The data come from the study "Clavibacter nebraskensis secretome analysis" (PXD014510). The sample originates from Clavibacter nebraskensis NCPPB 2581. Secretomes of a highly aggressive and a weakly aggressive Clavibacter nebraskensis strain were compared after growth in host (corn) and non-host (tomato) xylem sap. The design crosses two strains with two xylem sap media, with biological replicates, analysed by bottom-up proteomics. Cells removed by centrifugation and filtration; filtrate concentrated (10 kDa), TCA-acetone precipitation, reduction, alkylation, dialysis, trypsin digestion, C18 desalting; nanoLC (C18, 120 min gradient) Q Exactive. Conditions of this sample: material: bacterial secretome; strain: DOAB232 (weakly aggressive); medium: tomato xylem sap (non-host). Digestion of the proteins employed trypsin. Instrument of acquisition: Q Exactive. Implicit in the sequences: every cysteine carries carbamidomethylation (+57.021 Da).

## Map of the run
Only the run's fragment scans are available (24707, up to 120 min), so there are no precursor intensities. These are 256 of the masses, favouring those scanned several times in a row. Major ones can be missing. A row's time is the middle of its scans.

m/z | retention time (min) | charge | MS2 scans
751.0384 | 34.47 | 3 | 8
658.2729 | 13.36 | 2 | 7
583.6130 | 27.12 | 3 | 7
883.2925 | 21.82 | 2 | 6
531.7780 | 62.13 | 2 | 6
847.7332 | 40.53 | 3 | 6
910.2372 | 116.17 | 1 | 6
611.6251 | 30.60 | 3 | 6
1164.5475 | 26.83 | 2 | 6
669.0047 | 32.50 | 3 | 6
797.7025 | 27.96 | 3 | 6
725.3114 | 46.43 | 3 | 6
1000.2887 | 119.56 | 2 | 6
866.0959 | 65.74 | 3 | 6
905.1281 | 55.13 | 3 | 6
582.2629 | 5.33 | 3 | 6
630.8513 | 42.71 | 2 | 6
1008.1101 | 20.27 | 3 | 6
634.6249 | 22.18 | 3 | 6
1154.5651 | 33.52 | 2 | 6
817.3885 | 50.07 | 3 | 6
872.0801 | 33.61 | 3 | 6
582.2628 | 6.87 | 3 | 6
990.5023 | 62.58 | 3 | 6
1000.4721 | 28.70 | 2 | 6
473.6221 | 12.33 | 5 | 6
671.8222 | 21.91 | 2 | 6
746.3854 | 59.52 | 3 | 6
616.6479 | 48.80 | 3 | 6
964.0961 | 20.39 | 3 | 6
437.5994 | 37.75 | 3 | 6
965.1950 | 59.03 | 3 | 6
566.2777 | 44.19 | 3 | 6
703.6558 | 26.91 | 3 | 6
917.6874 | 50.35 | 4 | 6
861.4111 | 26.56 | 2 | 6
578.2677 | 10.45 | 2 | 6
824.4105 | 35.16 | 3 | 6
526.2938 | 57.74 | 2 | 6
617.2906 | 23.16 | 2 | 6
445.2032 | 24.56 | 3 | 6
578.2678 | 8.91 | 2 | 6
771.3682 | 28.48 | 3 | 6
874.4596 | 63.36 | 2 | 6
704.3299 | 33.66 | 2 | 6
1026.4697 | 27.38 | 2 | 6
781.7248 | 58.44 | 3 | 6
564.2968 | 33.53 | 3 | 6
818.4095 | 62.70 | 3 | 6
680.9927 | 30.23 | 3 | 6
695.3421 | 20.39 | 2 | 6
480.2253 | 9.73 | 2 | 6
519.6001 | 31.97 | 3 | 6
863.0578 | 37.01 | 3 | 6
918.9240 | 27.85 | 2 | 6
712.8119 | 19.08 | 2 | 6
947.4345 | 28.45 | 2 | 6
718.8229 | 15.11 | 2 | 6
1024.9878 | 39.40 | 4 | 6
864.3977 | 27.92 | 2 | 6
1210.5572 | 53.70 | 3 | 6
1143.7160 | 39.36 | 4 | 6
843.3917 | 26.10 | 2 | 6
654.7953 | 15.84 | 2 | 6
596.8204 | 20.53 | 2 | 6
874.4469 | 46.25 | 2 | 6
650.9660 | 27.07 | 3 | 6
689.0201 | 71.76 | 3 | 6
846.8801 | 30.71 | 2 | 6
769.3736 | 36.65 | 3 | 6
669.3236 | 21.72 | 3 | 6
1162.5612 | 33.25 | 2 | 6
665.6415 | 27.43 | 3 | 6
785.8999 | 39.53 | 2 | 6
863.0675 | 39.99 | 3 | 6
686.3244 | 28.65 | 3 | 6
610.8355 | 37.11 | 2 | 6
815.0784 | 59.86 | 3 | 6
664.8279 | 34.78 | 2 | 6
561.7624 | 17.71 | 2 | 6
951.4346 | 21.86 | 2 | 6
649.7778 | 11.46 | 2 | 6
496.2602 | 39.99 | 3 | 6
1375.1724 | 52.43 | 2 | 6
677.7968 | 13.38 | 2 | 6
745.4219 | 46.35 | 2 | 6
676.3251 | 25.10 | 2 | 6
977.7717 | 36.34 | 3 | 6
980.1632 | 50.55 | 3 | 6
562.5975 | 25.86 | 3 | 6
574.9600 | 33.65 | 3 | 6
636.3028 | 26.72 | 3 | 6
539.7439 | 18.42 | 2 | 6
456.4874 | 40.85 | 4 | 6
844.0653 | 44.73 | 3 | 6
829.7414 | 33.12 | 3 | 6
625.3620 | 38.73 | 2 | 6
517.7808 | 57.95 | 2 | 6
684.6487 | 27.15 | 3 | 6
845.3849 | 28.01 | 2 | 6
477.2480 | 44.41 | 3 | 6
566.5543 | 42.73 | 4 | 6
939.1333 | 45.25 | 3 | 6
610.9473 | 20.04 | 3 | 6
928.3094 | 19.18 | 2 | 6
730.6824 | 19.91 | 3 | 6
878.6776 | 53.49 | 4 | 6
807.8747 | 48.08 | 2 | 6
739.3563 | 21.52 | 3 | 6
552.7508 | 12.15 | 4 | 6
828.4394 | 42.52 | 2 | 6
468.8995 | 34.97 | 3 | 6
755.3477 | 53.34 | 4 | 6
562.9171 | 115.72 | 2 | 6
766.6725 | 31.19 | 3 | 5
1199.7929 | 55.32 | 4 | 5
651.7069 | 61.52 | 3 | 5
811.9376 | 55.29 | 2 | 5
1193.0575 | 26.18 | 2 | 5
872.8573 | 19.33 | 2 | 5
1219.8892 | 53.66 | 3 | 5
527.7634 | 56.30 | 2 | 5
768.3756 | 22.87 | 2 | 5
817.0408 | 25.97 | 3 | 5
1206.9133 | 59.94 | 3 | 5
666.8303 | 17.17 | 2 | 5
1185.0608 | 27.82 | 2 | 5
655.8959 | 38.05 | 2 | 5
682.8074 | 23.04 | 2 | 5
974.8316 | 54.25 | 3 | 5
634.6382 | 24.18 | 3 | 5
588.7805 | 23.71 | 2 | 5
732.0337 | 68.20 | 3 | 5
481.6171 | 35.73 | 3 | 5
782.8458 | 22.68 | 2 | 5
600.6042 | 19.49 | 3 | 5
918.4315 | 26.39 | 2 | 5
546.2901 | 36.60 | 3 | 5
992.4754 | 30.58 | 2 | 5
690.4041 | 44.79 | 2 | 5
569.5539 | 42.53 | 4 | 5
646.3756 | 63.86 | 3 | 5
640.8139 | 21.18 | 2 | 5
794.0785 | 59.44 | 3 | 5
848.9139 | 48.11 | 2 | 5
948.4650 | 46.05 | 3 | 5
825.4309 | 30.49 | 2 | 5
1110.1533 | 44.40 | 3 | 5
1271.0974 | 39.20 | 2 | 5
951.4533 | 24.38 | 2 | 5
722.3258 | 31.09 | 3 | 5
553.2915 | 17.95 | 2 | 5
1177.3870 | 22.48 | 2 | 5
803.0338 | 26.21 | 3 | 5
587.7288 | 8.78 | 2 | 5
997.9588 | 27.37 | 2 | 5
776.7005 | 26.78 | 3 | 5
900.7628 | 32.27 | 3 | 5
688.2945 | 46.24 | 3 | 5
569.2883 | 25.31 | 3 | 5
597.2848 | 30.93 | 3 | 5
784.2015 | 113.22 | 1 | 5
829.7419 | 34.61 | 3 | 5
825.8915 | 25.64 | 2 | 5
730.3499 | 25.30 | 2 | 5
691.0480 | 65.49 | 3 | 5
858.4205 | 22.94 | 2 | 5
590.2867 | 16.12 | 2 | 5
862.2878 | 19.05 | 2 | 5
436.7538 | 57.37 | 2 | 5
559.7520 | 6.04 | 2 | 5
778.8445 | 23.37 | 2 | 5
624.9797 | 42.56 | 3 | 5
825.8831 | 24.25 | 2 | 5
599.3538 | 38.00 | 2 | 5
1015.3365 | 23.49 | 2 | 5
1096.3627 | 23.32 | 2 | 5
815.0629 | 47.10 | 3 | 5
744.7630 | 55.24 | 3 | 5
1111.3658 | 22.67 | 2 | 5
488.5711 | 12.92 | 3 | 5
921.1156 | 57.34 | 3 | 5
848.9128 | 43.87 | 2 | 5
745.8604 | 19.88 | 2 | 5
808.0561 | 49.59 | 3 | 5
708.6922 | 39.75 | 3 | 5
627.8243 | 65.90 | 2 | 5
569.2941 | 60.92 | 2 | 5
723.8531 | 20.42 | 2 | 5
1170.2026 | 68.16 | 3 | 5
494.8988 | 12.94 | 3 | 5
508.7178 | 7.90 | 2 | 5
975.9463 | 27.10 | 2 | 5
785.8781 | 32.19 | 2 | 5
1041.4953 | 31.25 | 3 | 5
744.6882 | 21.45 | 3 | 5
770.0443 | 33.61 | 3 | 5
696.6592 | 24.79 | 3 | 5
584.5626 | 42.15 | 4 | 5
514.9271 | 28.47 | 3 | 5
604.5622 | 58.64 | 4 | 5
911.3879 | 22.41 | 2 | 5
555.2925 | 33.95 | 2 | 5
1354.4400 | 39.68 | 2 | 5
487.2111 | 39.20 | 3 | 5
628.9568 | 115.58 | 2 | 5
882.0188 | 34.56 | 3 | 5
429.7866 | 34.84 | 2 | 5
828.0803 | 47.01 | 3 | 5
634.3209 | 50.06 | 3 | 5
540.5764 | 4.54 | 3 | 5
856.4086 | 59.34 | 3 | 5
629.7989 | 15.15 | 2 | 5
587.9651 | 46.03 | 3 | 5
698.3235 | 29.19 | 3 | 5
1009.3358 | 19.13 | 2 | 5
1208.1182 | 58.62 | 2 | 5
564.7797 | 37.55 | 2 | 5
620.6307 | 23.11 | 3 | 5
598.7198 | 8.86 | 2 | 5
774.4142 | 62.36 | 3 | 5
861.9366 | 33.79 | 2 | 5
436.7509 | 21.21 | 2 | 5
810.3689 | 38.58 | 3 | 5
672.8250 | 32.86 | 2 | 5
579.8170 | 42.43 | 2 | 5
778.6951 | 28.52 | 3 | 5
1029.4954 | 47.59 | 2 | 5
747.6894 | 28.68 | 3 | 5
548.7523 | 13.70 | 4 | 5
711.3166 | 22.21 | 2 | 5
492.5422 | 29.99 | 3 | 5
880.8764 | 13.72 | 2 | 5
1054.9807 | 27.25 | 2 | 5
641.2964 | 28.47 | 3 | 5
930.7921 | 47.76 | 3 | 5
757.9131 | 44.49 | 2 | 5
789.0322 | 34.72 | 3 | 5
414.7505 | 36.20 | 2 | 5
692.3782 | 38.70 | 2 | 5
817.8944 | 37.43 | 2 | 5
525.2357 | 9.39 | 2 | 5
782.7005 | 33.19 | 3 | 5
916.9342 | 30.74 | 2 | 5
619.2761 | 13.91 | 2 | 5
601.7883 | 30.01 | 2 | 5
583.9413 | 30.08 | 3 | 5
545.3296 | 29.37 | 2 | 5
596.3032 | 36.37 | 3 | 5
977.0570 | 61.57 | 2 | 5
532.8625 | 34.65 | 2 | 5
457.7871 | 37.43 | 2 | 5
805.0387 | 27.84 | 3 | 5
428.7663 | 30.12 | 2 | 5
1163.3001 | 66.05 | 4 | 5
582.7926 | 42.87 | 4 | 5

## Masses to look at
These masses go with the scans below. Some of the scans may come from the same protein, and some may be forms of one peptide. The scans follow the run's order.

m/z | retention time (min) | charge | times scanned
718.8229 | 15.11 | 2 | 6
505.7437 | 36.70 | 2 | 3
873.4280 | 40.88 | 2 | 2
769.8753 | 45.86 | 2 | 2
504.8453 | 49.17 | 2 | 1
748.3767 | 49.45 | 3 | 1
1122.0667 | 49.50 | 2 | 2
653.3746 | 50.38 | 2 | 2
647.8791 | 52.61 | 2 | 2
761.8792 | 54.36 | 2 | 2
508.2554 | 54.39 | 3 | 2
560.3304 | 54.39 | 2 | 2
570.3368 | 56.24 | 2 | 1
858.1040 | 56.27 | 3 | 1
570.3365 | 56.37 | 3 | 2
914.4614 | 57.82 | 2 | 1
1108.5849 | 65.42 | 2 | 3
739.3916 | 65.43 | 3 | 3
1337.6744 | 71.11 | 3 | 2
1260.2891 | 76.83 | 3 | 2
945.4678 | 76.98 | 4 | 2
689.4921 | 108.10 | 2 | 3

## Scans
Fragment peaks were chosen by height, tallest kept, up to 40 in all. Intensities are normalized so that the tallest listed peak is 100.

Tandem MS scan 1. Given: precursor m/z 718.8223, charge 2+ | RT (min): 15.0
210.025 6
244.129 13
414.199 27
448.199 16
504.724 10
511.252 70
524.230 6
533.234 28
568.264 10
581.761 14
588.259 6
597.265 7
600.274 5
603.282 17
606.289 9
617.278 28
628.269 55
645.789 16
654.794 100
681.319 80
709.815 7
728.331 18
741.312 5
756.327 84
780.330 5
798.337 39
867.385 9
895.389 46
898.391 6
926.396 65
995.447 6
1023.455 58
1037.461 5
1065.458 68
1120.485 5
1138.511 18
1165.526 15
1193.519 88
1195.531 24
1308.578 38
Assigned peaks: none made
Rank 1: unidentified

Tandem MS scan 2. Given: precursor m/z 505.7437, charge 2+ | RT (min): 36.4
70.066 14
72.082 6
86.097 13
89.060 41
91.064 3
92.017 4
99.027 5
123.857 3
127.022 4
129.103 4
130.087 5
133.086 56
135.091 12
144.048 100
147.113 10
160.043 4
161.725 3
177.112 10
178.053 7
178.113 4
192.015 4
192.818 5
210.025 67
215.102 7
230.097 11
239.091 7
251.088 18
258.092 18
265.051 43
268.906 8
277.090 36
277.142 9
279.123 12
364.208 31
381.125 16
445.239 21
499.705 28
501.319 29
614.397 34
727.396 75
Assigned peaks: none made
Rank 1: unidentified

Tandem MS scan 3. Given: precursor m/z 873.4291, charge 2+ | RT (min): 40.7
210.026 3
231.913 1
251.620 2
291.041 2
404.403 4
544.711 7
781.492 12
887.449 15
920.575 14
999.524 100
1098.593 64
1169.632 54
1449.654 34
Assigned peaks:
y9	999.524
y10	1098.593
y11	1169.632
Rank 1: FDENAAVILNSNGEPR, weak, 60%; else something unlisted, weak, 40%
From: Large ribosomal subunit protein uL14 (rplN, A0AAI9ELG8), if the peptide is right

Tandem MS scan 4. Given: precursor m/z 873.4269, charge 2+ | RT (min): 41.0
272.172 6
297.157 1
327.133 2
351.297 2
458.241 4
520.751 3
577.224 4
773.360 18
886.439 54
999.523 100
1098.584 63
Assigned peaks:
y9	999.523
y10	1098.584
y8	886.439
y7	773.360
y2	272.172
b5	577.224
y4	458.241
Rank 1: FDENAAVILNSNGEPR, strong, 90%
From: Large ribosomal subunit protein uL14 (rplN, A0AAI9ELG8)

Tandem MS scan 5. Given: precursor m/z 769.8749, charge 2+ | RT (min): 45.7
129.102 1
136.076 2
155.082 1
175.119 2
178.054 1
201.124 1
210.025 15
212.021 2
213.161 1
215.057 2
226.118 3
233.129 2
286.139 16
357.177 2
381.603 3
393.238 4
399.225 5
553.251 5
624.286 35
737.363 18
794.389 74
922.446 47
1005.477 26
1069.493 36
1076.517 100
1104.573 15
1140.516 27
Assigned peaks:
y10-CH4SO	1076.517
y7	794.389
y8	922.446
y9	1069.493
y5	624.286
y10	1140.516
y6	737.363
b3	286.139
b4	399.225
y4	553.251
y1	175.119
Rank 1: ADVLAM[Oxidation]QGIACAFR, very strong, 99%
From: Hypothetical secreted protein (CMN_01119, A0AAI9EIQ7)

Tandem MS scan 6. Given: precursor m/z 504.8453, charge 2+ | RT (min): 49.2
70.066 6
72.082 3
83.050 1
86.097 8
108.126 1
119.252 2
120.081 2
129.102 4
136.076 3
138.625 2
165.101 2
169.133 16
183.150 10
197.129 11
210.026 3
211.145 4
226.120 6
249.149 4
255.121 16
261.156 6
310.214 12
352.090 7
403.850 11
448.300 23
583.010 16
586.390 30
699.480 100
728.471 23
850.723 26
Assigned peaks:
y6	699.480
y5	586.390
y8++	448.300
int. PV-CO	169.133
b3	310.214
int. PV	197.129
a2	183.150
imm L/I	86.097
y2	261.156
imm P	70.066
y1-H2O	129.102
b2	211.145
imm V	72.082
Rank 1: LPVILLVNK, moderate, 70%; else something unlisted, very weak, 30%
From: Large ribosomal subunit assembly factor BipA (bipA, A0AAI8ZIS3), if the peptide is right

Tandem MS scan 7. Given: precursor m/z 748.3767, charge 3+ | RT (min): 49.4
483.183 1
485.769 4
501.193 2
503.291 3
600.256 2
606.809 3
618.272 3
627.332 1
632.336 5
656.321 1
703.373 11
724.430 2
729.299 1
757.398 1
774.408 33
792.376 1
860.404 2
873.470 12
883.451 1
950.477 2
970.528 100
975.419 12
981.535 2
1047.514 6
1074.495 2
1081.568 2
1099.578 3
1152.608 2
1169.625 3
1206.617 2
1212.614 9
Assigned peaks:
y9	970.528
y7	774.408
y8	873.470
b10	975.419
y6	703.373
y5	632.336
y9++	485.769
y11	1169.625
y4	503.291
b7	618.272
b7-H2O	600.256
b11	1074.495
y10-NH3	1081.568
y11-NH3	1152.608
b6-H2O	501.193
b9	860.404
b8-H2O	729.299
Rank 1: SSDGTAVEIDVAQPVAAELQSR, strong, 90%
From: Hypothetical secreted protein (CMN_01119, A0AAI9EIQ7)

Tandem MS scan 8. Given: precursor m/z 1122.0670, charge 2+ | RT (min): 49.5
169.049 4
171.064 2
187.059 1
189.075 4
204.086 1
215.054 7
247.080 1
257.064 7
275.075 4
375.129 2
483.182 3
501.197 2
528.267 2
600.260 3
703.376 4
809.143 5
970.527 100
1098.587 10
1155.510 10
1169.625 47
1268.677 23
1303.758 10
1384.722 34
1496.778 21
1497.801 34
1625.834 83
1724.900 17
Same neutral mass as scan 7, in a different charge state and at about the same time. The peaks in common include that scan's y6, y9 and y11.
Assigned peaks:
y9	970.527
y15	1625.834
y11	1169.625
y12	1268.677
y14	1496.778
y16	1724.900
y10	1098.587
y6	703.376
b7-H2O	600.260
b6-H2O	501.197
Rank 1: SSDGTAVEIDVAQPVAAELQSR, strong, 90%
From: Hypothetical secreted protein (CMN_01119, A0AAI9EIQ7)

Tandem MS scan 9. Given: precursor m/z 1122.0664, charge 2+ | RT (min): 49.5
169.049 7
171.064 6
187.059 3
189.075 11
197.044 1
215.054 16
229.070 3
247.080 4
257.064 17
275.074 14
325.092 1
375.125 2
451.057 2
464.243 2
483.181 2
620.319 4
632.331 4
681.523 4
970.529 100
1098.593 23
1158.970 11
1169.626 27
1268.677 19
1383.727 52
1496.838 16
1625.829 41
Same precursor as scan 8 and at about the same time. Recurring here: that scan's y9, y10, y11, y12 and y15.
Assigned peaks:
y9	970.529
y13	1383.727
y15	1625.829
y11	1169.626
y10	1098.593
y12	1268.677
y5	632.331
Rank 1: SSDGTAVEIDVAQPVAAELQSR, strong, 90%
From: Hypothetical secreted protein (CMN_01119, A0AAI9EIQ7)

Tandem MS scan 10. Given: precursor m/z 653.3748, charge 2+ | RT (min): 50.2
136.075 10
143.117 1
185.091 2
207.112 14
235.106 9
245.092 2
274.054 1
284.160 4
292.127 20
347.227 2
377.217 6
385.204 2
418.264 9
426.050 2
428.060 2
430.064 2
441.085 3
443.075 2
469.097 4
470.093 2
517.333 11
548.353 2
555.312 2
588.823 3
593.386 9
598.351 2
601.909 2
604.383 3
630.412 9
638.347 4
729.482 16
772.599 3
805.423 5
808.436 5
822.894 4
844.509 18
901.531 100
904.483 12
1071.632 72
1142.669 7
Assigned peaks:
y9	901.531
y11	1071.632
b3	292.127
y8	844.509
y7	729.482
a2	207.112
y5	517.333
imm Y	136.075
y6	630.412
b2	235.106
y4	418.264
y12	1142.669
y3	347.227
int. LGDV	385.204
Rank 1: YAGLGDVIVATVK, very strong, 99%
From: Large ribosomal subunit protein uL14 (rplN, A0AAI9ELG8)

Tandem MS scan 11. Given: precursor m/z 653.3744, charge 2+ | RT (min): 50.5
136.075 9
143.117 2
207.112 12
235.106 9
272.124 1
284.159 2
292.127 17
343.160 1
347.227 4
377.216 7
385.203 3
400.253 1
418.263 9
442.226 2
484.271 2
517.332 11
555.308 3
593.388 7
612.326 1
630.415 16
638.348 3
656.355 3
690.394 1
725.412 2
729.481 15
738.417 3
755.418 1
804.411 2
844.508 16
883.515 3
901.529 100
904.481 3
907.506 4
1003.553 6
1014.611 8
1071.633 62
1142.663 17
Same precursor as scan 10 and at about the same time. The peaks in common include scan 10's y4, y5, y6, y7, y8, y9, y11 and y12.
Assigned peaks:
y9	901.529
y11	1071.633
b3	292.127
y12	1142.663
y8	844.508
y6	630.415
y7	729.481
a2	207.112
y5	517.332
y4	418.263
b2	235.106
imm Y	136.075
y10	1014.611
y3	347.227
y9-H2O	883.515
int. LGDV	385.203
int. GLGD	343.160
int. GDV	272.124
y4-H2O	400.253
Rank 1: YAGLGDVIVATVK, very strong, 99%
From: Large ribosomal subunit protein uL14 (rplN, A0AAI9ELG8)

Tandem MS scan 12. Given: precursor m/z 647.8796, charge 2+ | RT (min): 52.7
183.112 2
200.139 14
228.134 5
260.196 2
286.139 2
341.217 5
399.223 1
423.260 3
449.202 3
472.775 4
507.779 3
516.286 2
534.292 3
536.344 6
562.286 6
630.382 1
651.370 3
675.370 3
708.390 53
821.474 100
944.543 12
Assigned peaks: none made
Rank 1: no peptide assigned

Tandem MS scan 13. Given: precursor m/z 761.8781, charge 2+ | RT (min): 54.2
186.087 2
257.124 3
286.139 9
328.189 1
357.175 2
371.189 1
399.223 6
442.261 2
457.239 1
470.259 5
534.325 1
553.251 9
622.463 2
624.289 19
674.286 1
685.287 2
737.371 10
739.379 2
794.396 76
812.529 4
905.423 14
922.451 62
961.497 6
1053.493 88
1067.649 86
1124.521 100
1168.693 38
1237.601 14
Against scan 5, this peptide measures about 15.99 Da lighter. Recurring here: scan 5's b3, b4, y4, y5, y6, y7 and y8. Moved by the same mass: that scan's y9 to 1053.493, y10 to 1124.521.
Assigned peaks:
y10	1124.521
y9	1053.493
y7	794.396
y8	922.451
y5	624.289
y11	1237.601
y8-NH3	905.423
y6	737.371
b3	286.139
y4	553.251
b4	399.223
b5	470.259
a5	442.261
int. QG	186.087
Rank 1: ADVLAMQGIACAFR, very strong, 99%
From: Hypothetical secreted protein (CMN_01119, A0AAI9EIQ7)

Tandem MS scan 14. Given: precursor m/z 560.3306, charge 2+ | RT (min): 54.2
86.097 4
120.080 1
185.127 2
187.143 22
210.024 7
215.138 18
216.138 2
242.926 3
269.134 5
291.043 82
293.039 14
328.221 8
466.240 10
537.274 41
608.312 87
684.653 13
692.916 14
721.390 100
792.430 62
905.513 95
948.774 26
Assigned peaks:
y7	721.390
y9	905.513
y6	608.312
y8	792.430
y5	537.274
a2	187.143
b2	215.138
y4	466.240
b3	328.221
imm L/I	86.097
int. LA	185.127
imm F	120.080
Rank 1: TLLALAAGFSR, very strong, 99%
From: Probable cytosol aminopeptidase (pepA, A0AAI8ZIF5)

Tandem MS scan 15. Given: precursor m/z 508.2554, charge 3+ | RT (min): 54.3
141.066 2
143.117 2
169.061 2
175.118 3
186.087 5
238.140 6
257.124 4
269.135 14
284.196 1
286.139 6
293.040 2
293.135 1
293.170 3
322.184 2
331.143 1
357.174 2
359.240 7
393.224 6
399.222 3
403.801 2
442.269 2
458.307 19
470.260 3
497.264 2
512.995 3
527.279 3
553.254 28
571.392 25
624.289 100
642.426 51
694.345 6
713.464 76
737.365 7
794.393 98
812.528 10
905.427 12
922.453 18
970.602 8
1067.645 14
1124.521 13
Same neutral mass as scan 13, at another charge and at about the same time. Shared peaks include that scan's b4, b5, y4, y5, y6, y7, y8 and y10.
Assigned peaks:
y5	624.289
y7	794.393
y4	553.254
y8	922.453
y10	1124.521
y8-NH3	905.427
y6	737.365
y3	393.224
b3	286.139
y1	175.118
b5	470.260
b4	399.222
b2-H2O	169.061
y2	322.184
int. VLA	284.196
int. AMQ	331.143
Rank 1: ADVLAMQGIACAFR, very strong, 99%
From: Hypothetical secreted protein (CMN_01119, A0AAI9EIQ7)
Apparently also in the isolation window: GQAVTPSAVAAIVALR (3+), giving b2 186.087, b3 257.124, y3 359.240, y4 458.307, y5 571.392, y6 642.426, y7 713.464, y8 812.528, y10 970.602, y11 1067.645

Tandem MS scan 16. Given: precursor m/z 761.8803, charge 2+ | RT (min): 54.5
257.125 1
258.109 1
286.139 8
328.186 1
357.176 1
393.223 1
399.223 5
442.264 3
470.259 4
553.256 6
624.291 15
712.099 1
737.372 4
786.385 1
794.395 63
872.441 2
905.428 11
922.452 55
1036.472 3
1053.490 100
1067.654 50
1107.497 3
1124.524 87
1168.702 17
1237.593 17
The same neutral mass as scan 15, in a different charge state and at about the same time. Shared peaks include that scan's b5, y3, y4, y5, y6, y7, y8 and y10.
Assigned peaks:
y9	1053.490
y10	1124.524
y7	794.395
y8	922.452
y5	624.291
y8-NH3	905.428
b3	286.139
y4	553.256
b4	399.223
b5	470.259
y6	737.372
y10-NH3	1107.497
a5	442.264
y9-NH3	1036.472
y3	393.223
b8	786.385
int. DVL	328.186
Rank 1: ADVLAMQGIACAFR, very strong, 99%
From: Hypothetical secreted protein (CMN_01119, A0AAI9EIQ7)

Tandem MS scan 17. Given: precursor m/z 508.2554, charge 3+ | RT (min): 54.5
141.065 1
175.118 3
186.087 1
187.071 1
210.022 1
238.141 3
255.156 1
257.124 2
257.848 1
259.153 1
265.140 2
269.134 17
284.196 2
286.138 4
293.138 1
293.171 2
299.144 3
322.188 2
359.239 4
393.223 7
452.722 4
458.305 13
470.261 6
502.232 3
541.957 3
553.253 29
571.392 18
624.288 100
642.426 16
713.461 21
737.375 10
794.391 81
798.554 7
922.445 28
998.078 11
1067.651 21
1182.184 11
The same precursor as scan 15 and at about the same time. Shared peaks include that scan's y1, y2, y3, y4, y5, y6, y7 and y8.
Assigned peaks:
y5	624.288
y7	794.391
y4	553.253
y8	922.445
y6	737.375
y3	393.223
b5	470.261
b3	286.138
y1	175.118
int. VLA	284.196
y2	322.188
b2	187.071
Rank 1: ADVLAMQGIACAFR, very strong, 99%
From: Hypothetical secreted protein (CMN_01119, A0AAI9EIQ7)
Apparently also in the isolation window: GQAVTPSAVAAIVALR (3+), giving b2 186.087, b3 257.124, y3 359.239, y4 458.305, y5 571.392, y6 642.426, y7 713.461, y11 1067.651

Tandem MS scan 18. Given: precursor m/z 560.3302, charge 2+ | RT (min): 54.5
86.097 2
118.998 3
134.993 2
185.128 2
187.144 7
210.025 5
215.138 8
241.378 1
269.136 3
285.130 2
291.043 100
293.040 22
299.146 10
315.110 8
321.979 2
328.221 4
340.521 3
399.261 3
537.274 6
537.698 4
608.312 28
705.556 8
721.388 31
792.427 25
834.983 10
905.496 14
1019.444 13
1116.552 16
Same precursor as scan 14 and at about the same time. Recurring here: that scan's b2, b3, y5, y6, y7 and y8.
Assigned peaks:
y7	721.388
y6	608.312
y8	792.427
b2	215.138
a2	187.144
y5	537.274
b3	328.221
b4	399.261
imm L/I	86.097
Rank 1: TLLALAAGFSR, very strong, 99%
From: Probable cytosol aminopeptidase (pepA, A0AAI8ZIF5)

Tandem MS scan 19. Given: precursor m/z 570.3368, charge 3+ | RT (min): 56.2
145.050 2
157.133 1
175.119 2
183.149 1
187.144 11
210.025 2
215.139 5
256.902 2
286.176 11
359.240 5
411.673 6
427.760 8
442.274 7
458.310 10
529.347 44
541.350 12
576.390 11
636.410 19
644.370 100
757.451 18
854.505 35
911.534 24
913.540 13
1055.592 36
Assigned peaks:
y6	644.370
y5	529.347
y11	1055.592
y8	854.505
y9	911.534
b7-H2O	636.410
y7	757.451
a2	187.144
b3	286.176
y4	458.310
y8++	427.760
y3	359.240
b2	215.139
y1	175.119
Rank 1: TIALVGVGSGPLDAVALR, very strong, 99%
From: Probable cytosol aminopeptidase (pepA, A0AAI8ZIF5)

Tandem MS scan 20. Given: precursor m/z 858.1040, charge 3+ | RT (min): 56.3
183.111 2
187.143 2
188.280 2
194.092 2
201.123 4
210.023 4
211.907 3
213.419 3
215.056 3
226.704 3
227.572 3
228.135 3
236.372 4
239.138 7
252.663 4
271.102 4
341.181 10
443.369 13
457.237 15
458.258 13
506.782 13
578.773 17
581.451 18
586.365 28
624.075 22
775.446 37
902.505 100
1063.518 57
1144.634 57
Assigned peaks: none made
Rank 1: unassigned

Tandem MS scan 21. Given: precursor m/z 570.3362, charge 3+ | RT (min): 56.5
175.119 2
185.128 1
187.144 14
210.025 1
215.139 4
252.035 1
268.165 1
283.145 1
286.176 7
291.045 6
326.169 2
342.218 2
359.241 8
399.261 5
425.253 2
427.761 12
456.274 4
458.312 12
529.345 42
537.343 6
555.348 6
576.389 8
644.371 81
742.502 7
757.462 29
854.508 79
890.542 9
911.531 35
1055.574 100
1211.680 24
Same precursor as scan 19 and at about the same time. Recurring here: scan 19's y4, y5, y6, y7, y8, y8++, y9 and y11.
Assigned peaks:
y11	1055.574
y6	644.371
y8	854.508
y5	529.345
y9	911.531
y7	757.462
y13	1211.680
a2	187.144
y8++	427.761
y4	458.312
y3	359.241
b3	286.176
b6	555.348
b6-H2O	537.343
b4	399.261
y9++	456.274
b2	215.139
int. PLD	326.169
y3-NH3	342.218
y1	175.119
b3-H2O	268.165
int. IA	185.128
Rank 1: TIALVGVGSGPLDAVALR, very strong, 99%
From: Probable cytosol aminopeptidase (pepA, A0AAI8ZIF5)

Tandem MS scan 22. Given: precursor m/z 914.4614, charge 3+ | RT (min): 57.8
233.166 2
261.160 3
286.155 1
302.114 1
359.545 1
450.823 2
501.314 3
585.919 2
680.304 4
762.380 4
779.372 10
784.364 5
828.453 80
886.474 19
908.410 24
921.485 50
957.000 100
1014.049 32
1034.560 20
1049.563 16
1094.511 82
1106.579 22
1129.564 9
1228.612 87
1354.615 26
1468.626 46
Assigned peaks:
y20++	957.000
y25++	1228.612
y17++	828.453
y19++	921.485
y23++	1106.579
b2	286.155
int. WD	302.114
Rank 1: VWDEDALAADGFGGILGVGQGSTRPPR, weak, 60%; else something unlisted, weak, 40%
From: Probable cytosol aminopeptidase (pepA, A0AAI8ZIF5), if the peptide is right

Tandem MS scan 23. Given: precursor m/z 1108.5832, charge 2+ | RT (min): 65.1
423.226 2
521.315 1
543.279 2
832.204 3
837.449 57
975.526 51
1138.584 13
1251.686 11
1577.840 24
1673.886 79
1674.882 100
Assigned peaks:
y15 isotope	1674.882
y15	1673.886
y15++	837.449
y9	975.526
y10	1138.584
y11	1251.686
int. PPLD	423.226
b5	543.279
Rank 1: DLVNTPPLDLYPATFVDAVR, weak, 60%; else something unlisted, weak, 40%
From: Probable cytosol aminopeptidase (pepA, A0AAI8ZIF5), if the peptide is right

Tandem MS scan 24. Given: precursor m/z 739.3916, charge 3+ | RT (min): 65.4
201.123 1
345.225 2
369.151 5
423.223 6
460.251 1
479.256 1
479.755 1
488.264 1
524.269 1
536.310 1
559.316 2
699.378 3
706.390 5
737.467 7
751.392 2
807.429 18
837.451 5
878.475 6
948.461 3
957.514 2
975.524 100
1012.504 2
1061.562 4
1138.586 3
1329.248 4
Assigned peaks:
y9	975.524
y7	807.429
int. PPLD	423.223
y8	878.475
y15++	837.451
y6	706.390
b10-NH3	1061.562
b9-NH3	948.461
y10	1138.586
y9-H2O	957.514
y5	559.316
y3	345.225
y9-NH3++	479.755
y4	460.251
int. PPLDL	536.310
y9++	488.264
y9-H2O++	479.256
a2	201.123
Rank 1: DLVNTPPLDLYPATFVDAVR, strong, 90%
From: Probable cytosol aminopeptidase (pepA, A0AAI8ZIF5)

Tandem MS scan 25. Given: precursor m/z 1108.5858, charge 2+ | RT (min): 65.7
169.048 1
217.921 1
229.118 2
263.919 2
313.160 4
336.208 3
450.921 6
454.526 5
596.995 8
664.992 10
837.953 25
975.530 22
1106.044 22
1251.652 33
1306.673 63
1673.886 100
Assigned peaks:
y15	1673.886
y11	1251.652
y9	975.530
b2	229.118
Rank 1: DLVNTPPLDLYPATFVDAVR, weak, 60%; else something unlisted, weak, 40%
From: Probable cytosol aminopeptidase (pepA, A0AAI8ZIF5), if the peptide is right

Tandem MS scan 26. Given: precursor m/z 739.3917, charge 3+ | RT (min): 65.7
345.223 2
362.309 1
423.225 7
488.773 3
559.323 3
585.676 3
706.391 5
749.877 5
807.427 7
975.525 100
Same precursor as scan 24 and at about the same time. The peaks in common include that scan's y3, y5, y6, y7 and y9.
Assigned peaks:
y9	975.525
int. PPLD	423.225
y7	807.427
y6	706.391
y5	559.323
y3	345.223
Rank 1: DLVNTPPLDLYPATFVDAVR, strong, 90%
From: Probable cytosol aminopeptidase (pepA, A0AAI8ZIF5)

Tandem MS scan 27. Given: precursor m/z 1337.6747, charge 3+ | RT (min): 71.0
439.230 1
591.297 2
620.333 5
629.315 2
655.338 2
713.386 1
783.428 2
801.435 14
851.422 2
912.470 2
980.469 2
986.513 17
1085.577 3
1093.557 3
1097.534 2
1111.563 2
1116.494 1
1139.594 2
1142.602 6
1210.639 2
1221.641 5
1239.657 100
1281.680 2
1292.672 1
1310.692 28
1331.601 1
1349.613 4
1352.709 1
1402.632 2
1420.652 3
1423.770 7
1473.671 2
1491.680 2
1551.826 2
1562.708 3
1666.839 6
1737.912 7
Assigned peaks: none made
Rank 1: not identified

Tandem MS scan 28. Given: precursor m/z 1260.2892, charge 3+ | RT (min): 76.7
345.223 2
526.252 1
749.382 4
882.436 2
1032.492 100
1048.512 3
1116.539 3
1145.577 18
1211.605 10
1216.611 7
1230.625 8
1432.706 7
Assigned peaks:
y10	1032.492
y11	1145.577
b12-H2O	1211.605
y12	1216.611
y14	1432.706
y7	749.382
b11	1116.539
y3	345.223
int. PDLAE	526.252
Rank 1: GTPVSTTCAQLLPDLAEFGLGFASEALPADTSTDGLR, weak, 60%; else something unlisted, weak, 40%
From: Hypothetical secreted protein (CMN_01119, A0AAI9EIQ7), if the peptide is right

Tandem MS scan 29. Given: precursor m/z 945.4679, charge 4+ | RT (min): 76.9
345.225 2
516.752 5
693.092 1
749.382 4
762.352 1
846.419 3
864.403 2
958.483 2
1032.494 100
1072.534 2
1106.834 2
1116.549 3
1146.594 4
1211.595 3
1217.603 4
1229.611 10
Assigned peaks:
y10	1032.494
b12	1229.611
y10++	516.752
y7	749.382
b12-H2O	1211.595
b11	1116.549
y8	864.403
y3	345.225
Rank 1: GTPVSTTCAQLLPDLAEFGLGFASEALPADTSTDGLR, weak, 60%; else something unlisted, weak, 40%
From: Hypothetical secreted protein (CMN_01119, A0AAI9EIQ7), if the peptide is right

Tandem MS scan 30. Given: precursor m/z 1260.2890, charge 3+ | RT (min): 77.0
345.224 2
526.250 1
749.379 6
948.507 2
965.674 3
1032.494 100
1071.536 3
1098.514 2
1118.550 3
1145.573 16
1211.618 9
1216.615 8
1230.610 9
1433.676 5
Assigned peaks:
y10	1032.494
y11	1145.573
b12-H2O	1211.618
y12	1216.615
y7	749.379
b11-H2O	1098.514
y3	345.224
int. PDLAE	526.250
Rank 1: GTPVSTTCAQLLPDLAEFGLGFASEALPADTSTDGLR, weak, 60%; else something unlisted, weak, 40%
From: Hypothetical secreted protein (CMN_01119, A0AAI9EIQ7), if the peptide is right

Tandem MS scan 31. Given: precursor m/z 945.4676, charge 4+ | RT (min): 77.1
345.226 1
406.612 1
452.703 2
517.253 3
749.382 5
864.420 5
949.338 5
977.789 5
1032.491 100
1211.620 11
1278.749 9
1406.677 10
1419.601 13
Assigned peaks:
y10	1032.491
b12-H2O	1211.620
y8	864.420
y7	749.382
y3	345.226
Rank 1: GTPVSTTCAQLLPDLAEFGLGFASEALPADTSTDGLR, weak, 60%; else something unlisted, weak, 40%
From: Hypothetical secreted protein (CMN_01119, A0AAI9EIQ7), if the peptide is right

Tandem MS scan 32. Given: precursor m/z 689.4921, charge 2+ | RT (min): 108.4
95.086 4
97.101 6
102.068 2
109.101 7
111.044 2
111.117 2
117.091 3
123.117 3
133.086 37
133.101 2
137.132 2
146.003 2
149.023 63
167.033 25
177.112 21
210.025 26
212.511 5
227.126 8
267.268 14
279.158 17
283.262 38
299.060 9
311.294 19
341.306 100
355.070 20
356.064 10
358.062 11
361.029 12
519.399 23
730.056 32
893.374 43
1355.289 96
Assigned peaks: none made
Rank 1: no peptide assigned

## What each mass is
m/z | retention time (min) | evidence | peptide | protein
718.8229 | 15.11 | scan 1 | unlabelled | -
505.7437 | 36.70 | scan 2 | unlabelled | -
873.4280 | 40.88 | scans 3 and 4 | FDENAAVILNSNGEPR | rplN
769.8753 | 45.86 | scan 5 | ADVLAM[Oxidation]QGIACAFR | Hypothetical secreted protein (A0AAI9EIQ7)
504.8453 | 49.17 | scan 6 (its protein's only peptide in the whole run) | LPVILLVNK (uncertain) | bipA, if the peptide is right (rests on one peptide)
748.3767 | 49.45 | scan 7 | SSDGTAVEIDVAQPVAAELQSR | Hypothetical secreted protein (A0AAI9EIQ7)
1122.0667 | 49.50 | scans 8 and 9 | SSDGTAVEIDVAQPVAAELQSR | Hypothetical secreted protein (A0AAI9EIQ7)
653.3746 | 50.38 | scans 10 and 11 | YAGLGDVIVATVK | rplN
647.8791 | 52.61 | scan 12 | unlabelled | -
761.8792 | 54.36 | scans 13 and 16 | ADVLAMQGIACAFR | Hypothetical secreted protein (A0AAI9EIQ7)
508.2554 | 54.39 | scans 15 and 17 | ADVLAMQGIACAFR | Hypothetical secreted protein (A0AAI9EIQ7)
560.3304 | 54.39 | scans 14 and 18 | TLLALAAGFSR | pepA
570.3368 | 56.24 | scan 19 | TIALVGVGSGPLDAVALR | pepA
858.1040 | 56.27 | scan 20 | unlabelled | -
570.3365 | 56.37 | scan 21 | TIALVGVGSGPLDAVALR | pepA
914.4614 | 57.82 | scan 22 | VWDEDALAADGFGGILGVGQGSTRPPR (uncertain) | pepA, if the peptide is right
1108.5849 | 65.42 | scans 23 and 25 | DLVNTPPLDLYPATFVDAVR (uncertain) | pepA, if the peptide is right
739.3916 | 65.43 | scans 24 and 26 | DLVNTPPLDLYPATFVDAVR | pepA
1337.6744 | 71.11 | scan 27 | unlabelled | -
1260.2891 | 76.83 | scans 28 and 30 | GTPVSTTCAQLLPDLAEFGLGFASEALPADTSTDGLR (uncertain) | Hypothetical secreted protein (A0AAI9EIQ7), if the peptide is right
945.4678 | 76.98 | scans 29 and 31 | GTPVSTTCAQLLPDLAEFGLGFASEALPADTSTDGLR (uncertain) | Hypothetical secreted protein (A0AAI9EIQ7), if the peptide is right
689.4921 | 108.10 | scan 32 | unlabelled | -

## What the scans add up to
- Scans 4, 10 and 11: 2 peptides of Large ribosomal subunit protein uL14 (rplN, A0AAI9ELG8). These scans cover residues 32-44 and 79-94 of its 122 residues. Scan 3 may belong here too.
- Scans 5, 7, 8, 9, 13, 15, 16 and 17: 2 peptides of Hypothetical secreted protein (CMN_01119, A0AAI9EIQ7). These scans cover residues 113-148 of its 214 residues. Scans 28, 29, 30 and 31 may belong here too.
- Scans 14, 18, 19, 21, 24 and 26: 3 peptides of Probable cytosol aminopeptidase (pepA, A0AAI8ZIF5). These scans cover residues 71-88, 181-200 and 491-501 of its 502 residues. Scans 22, 23 and 25 may belong here too.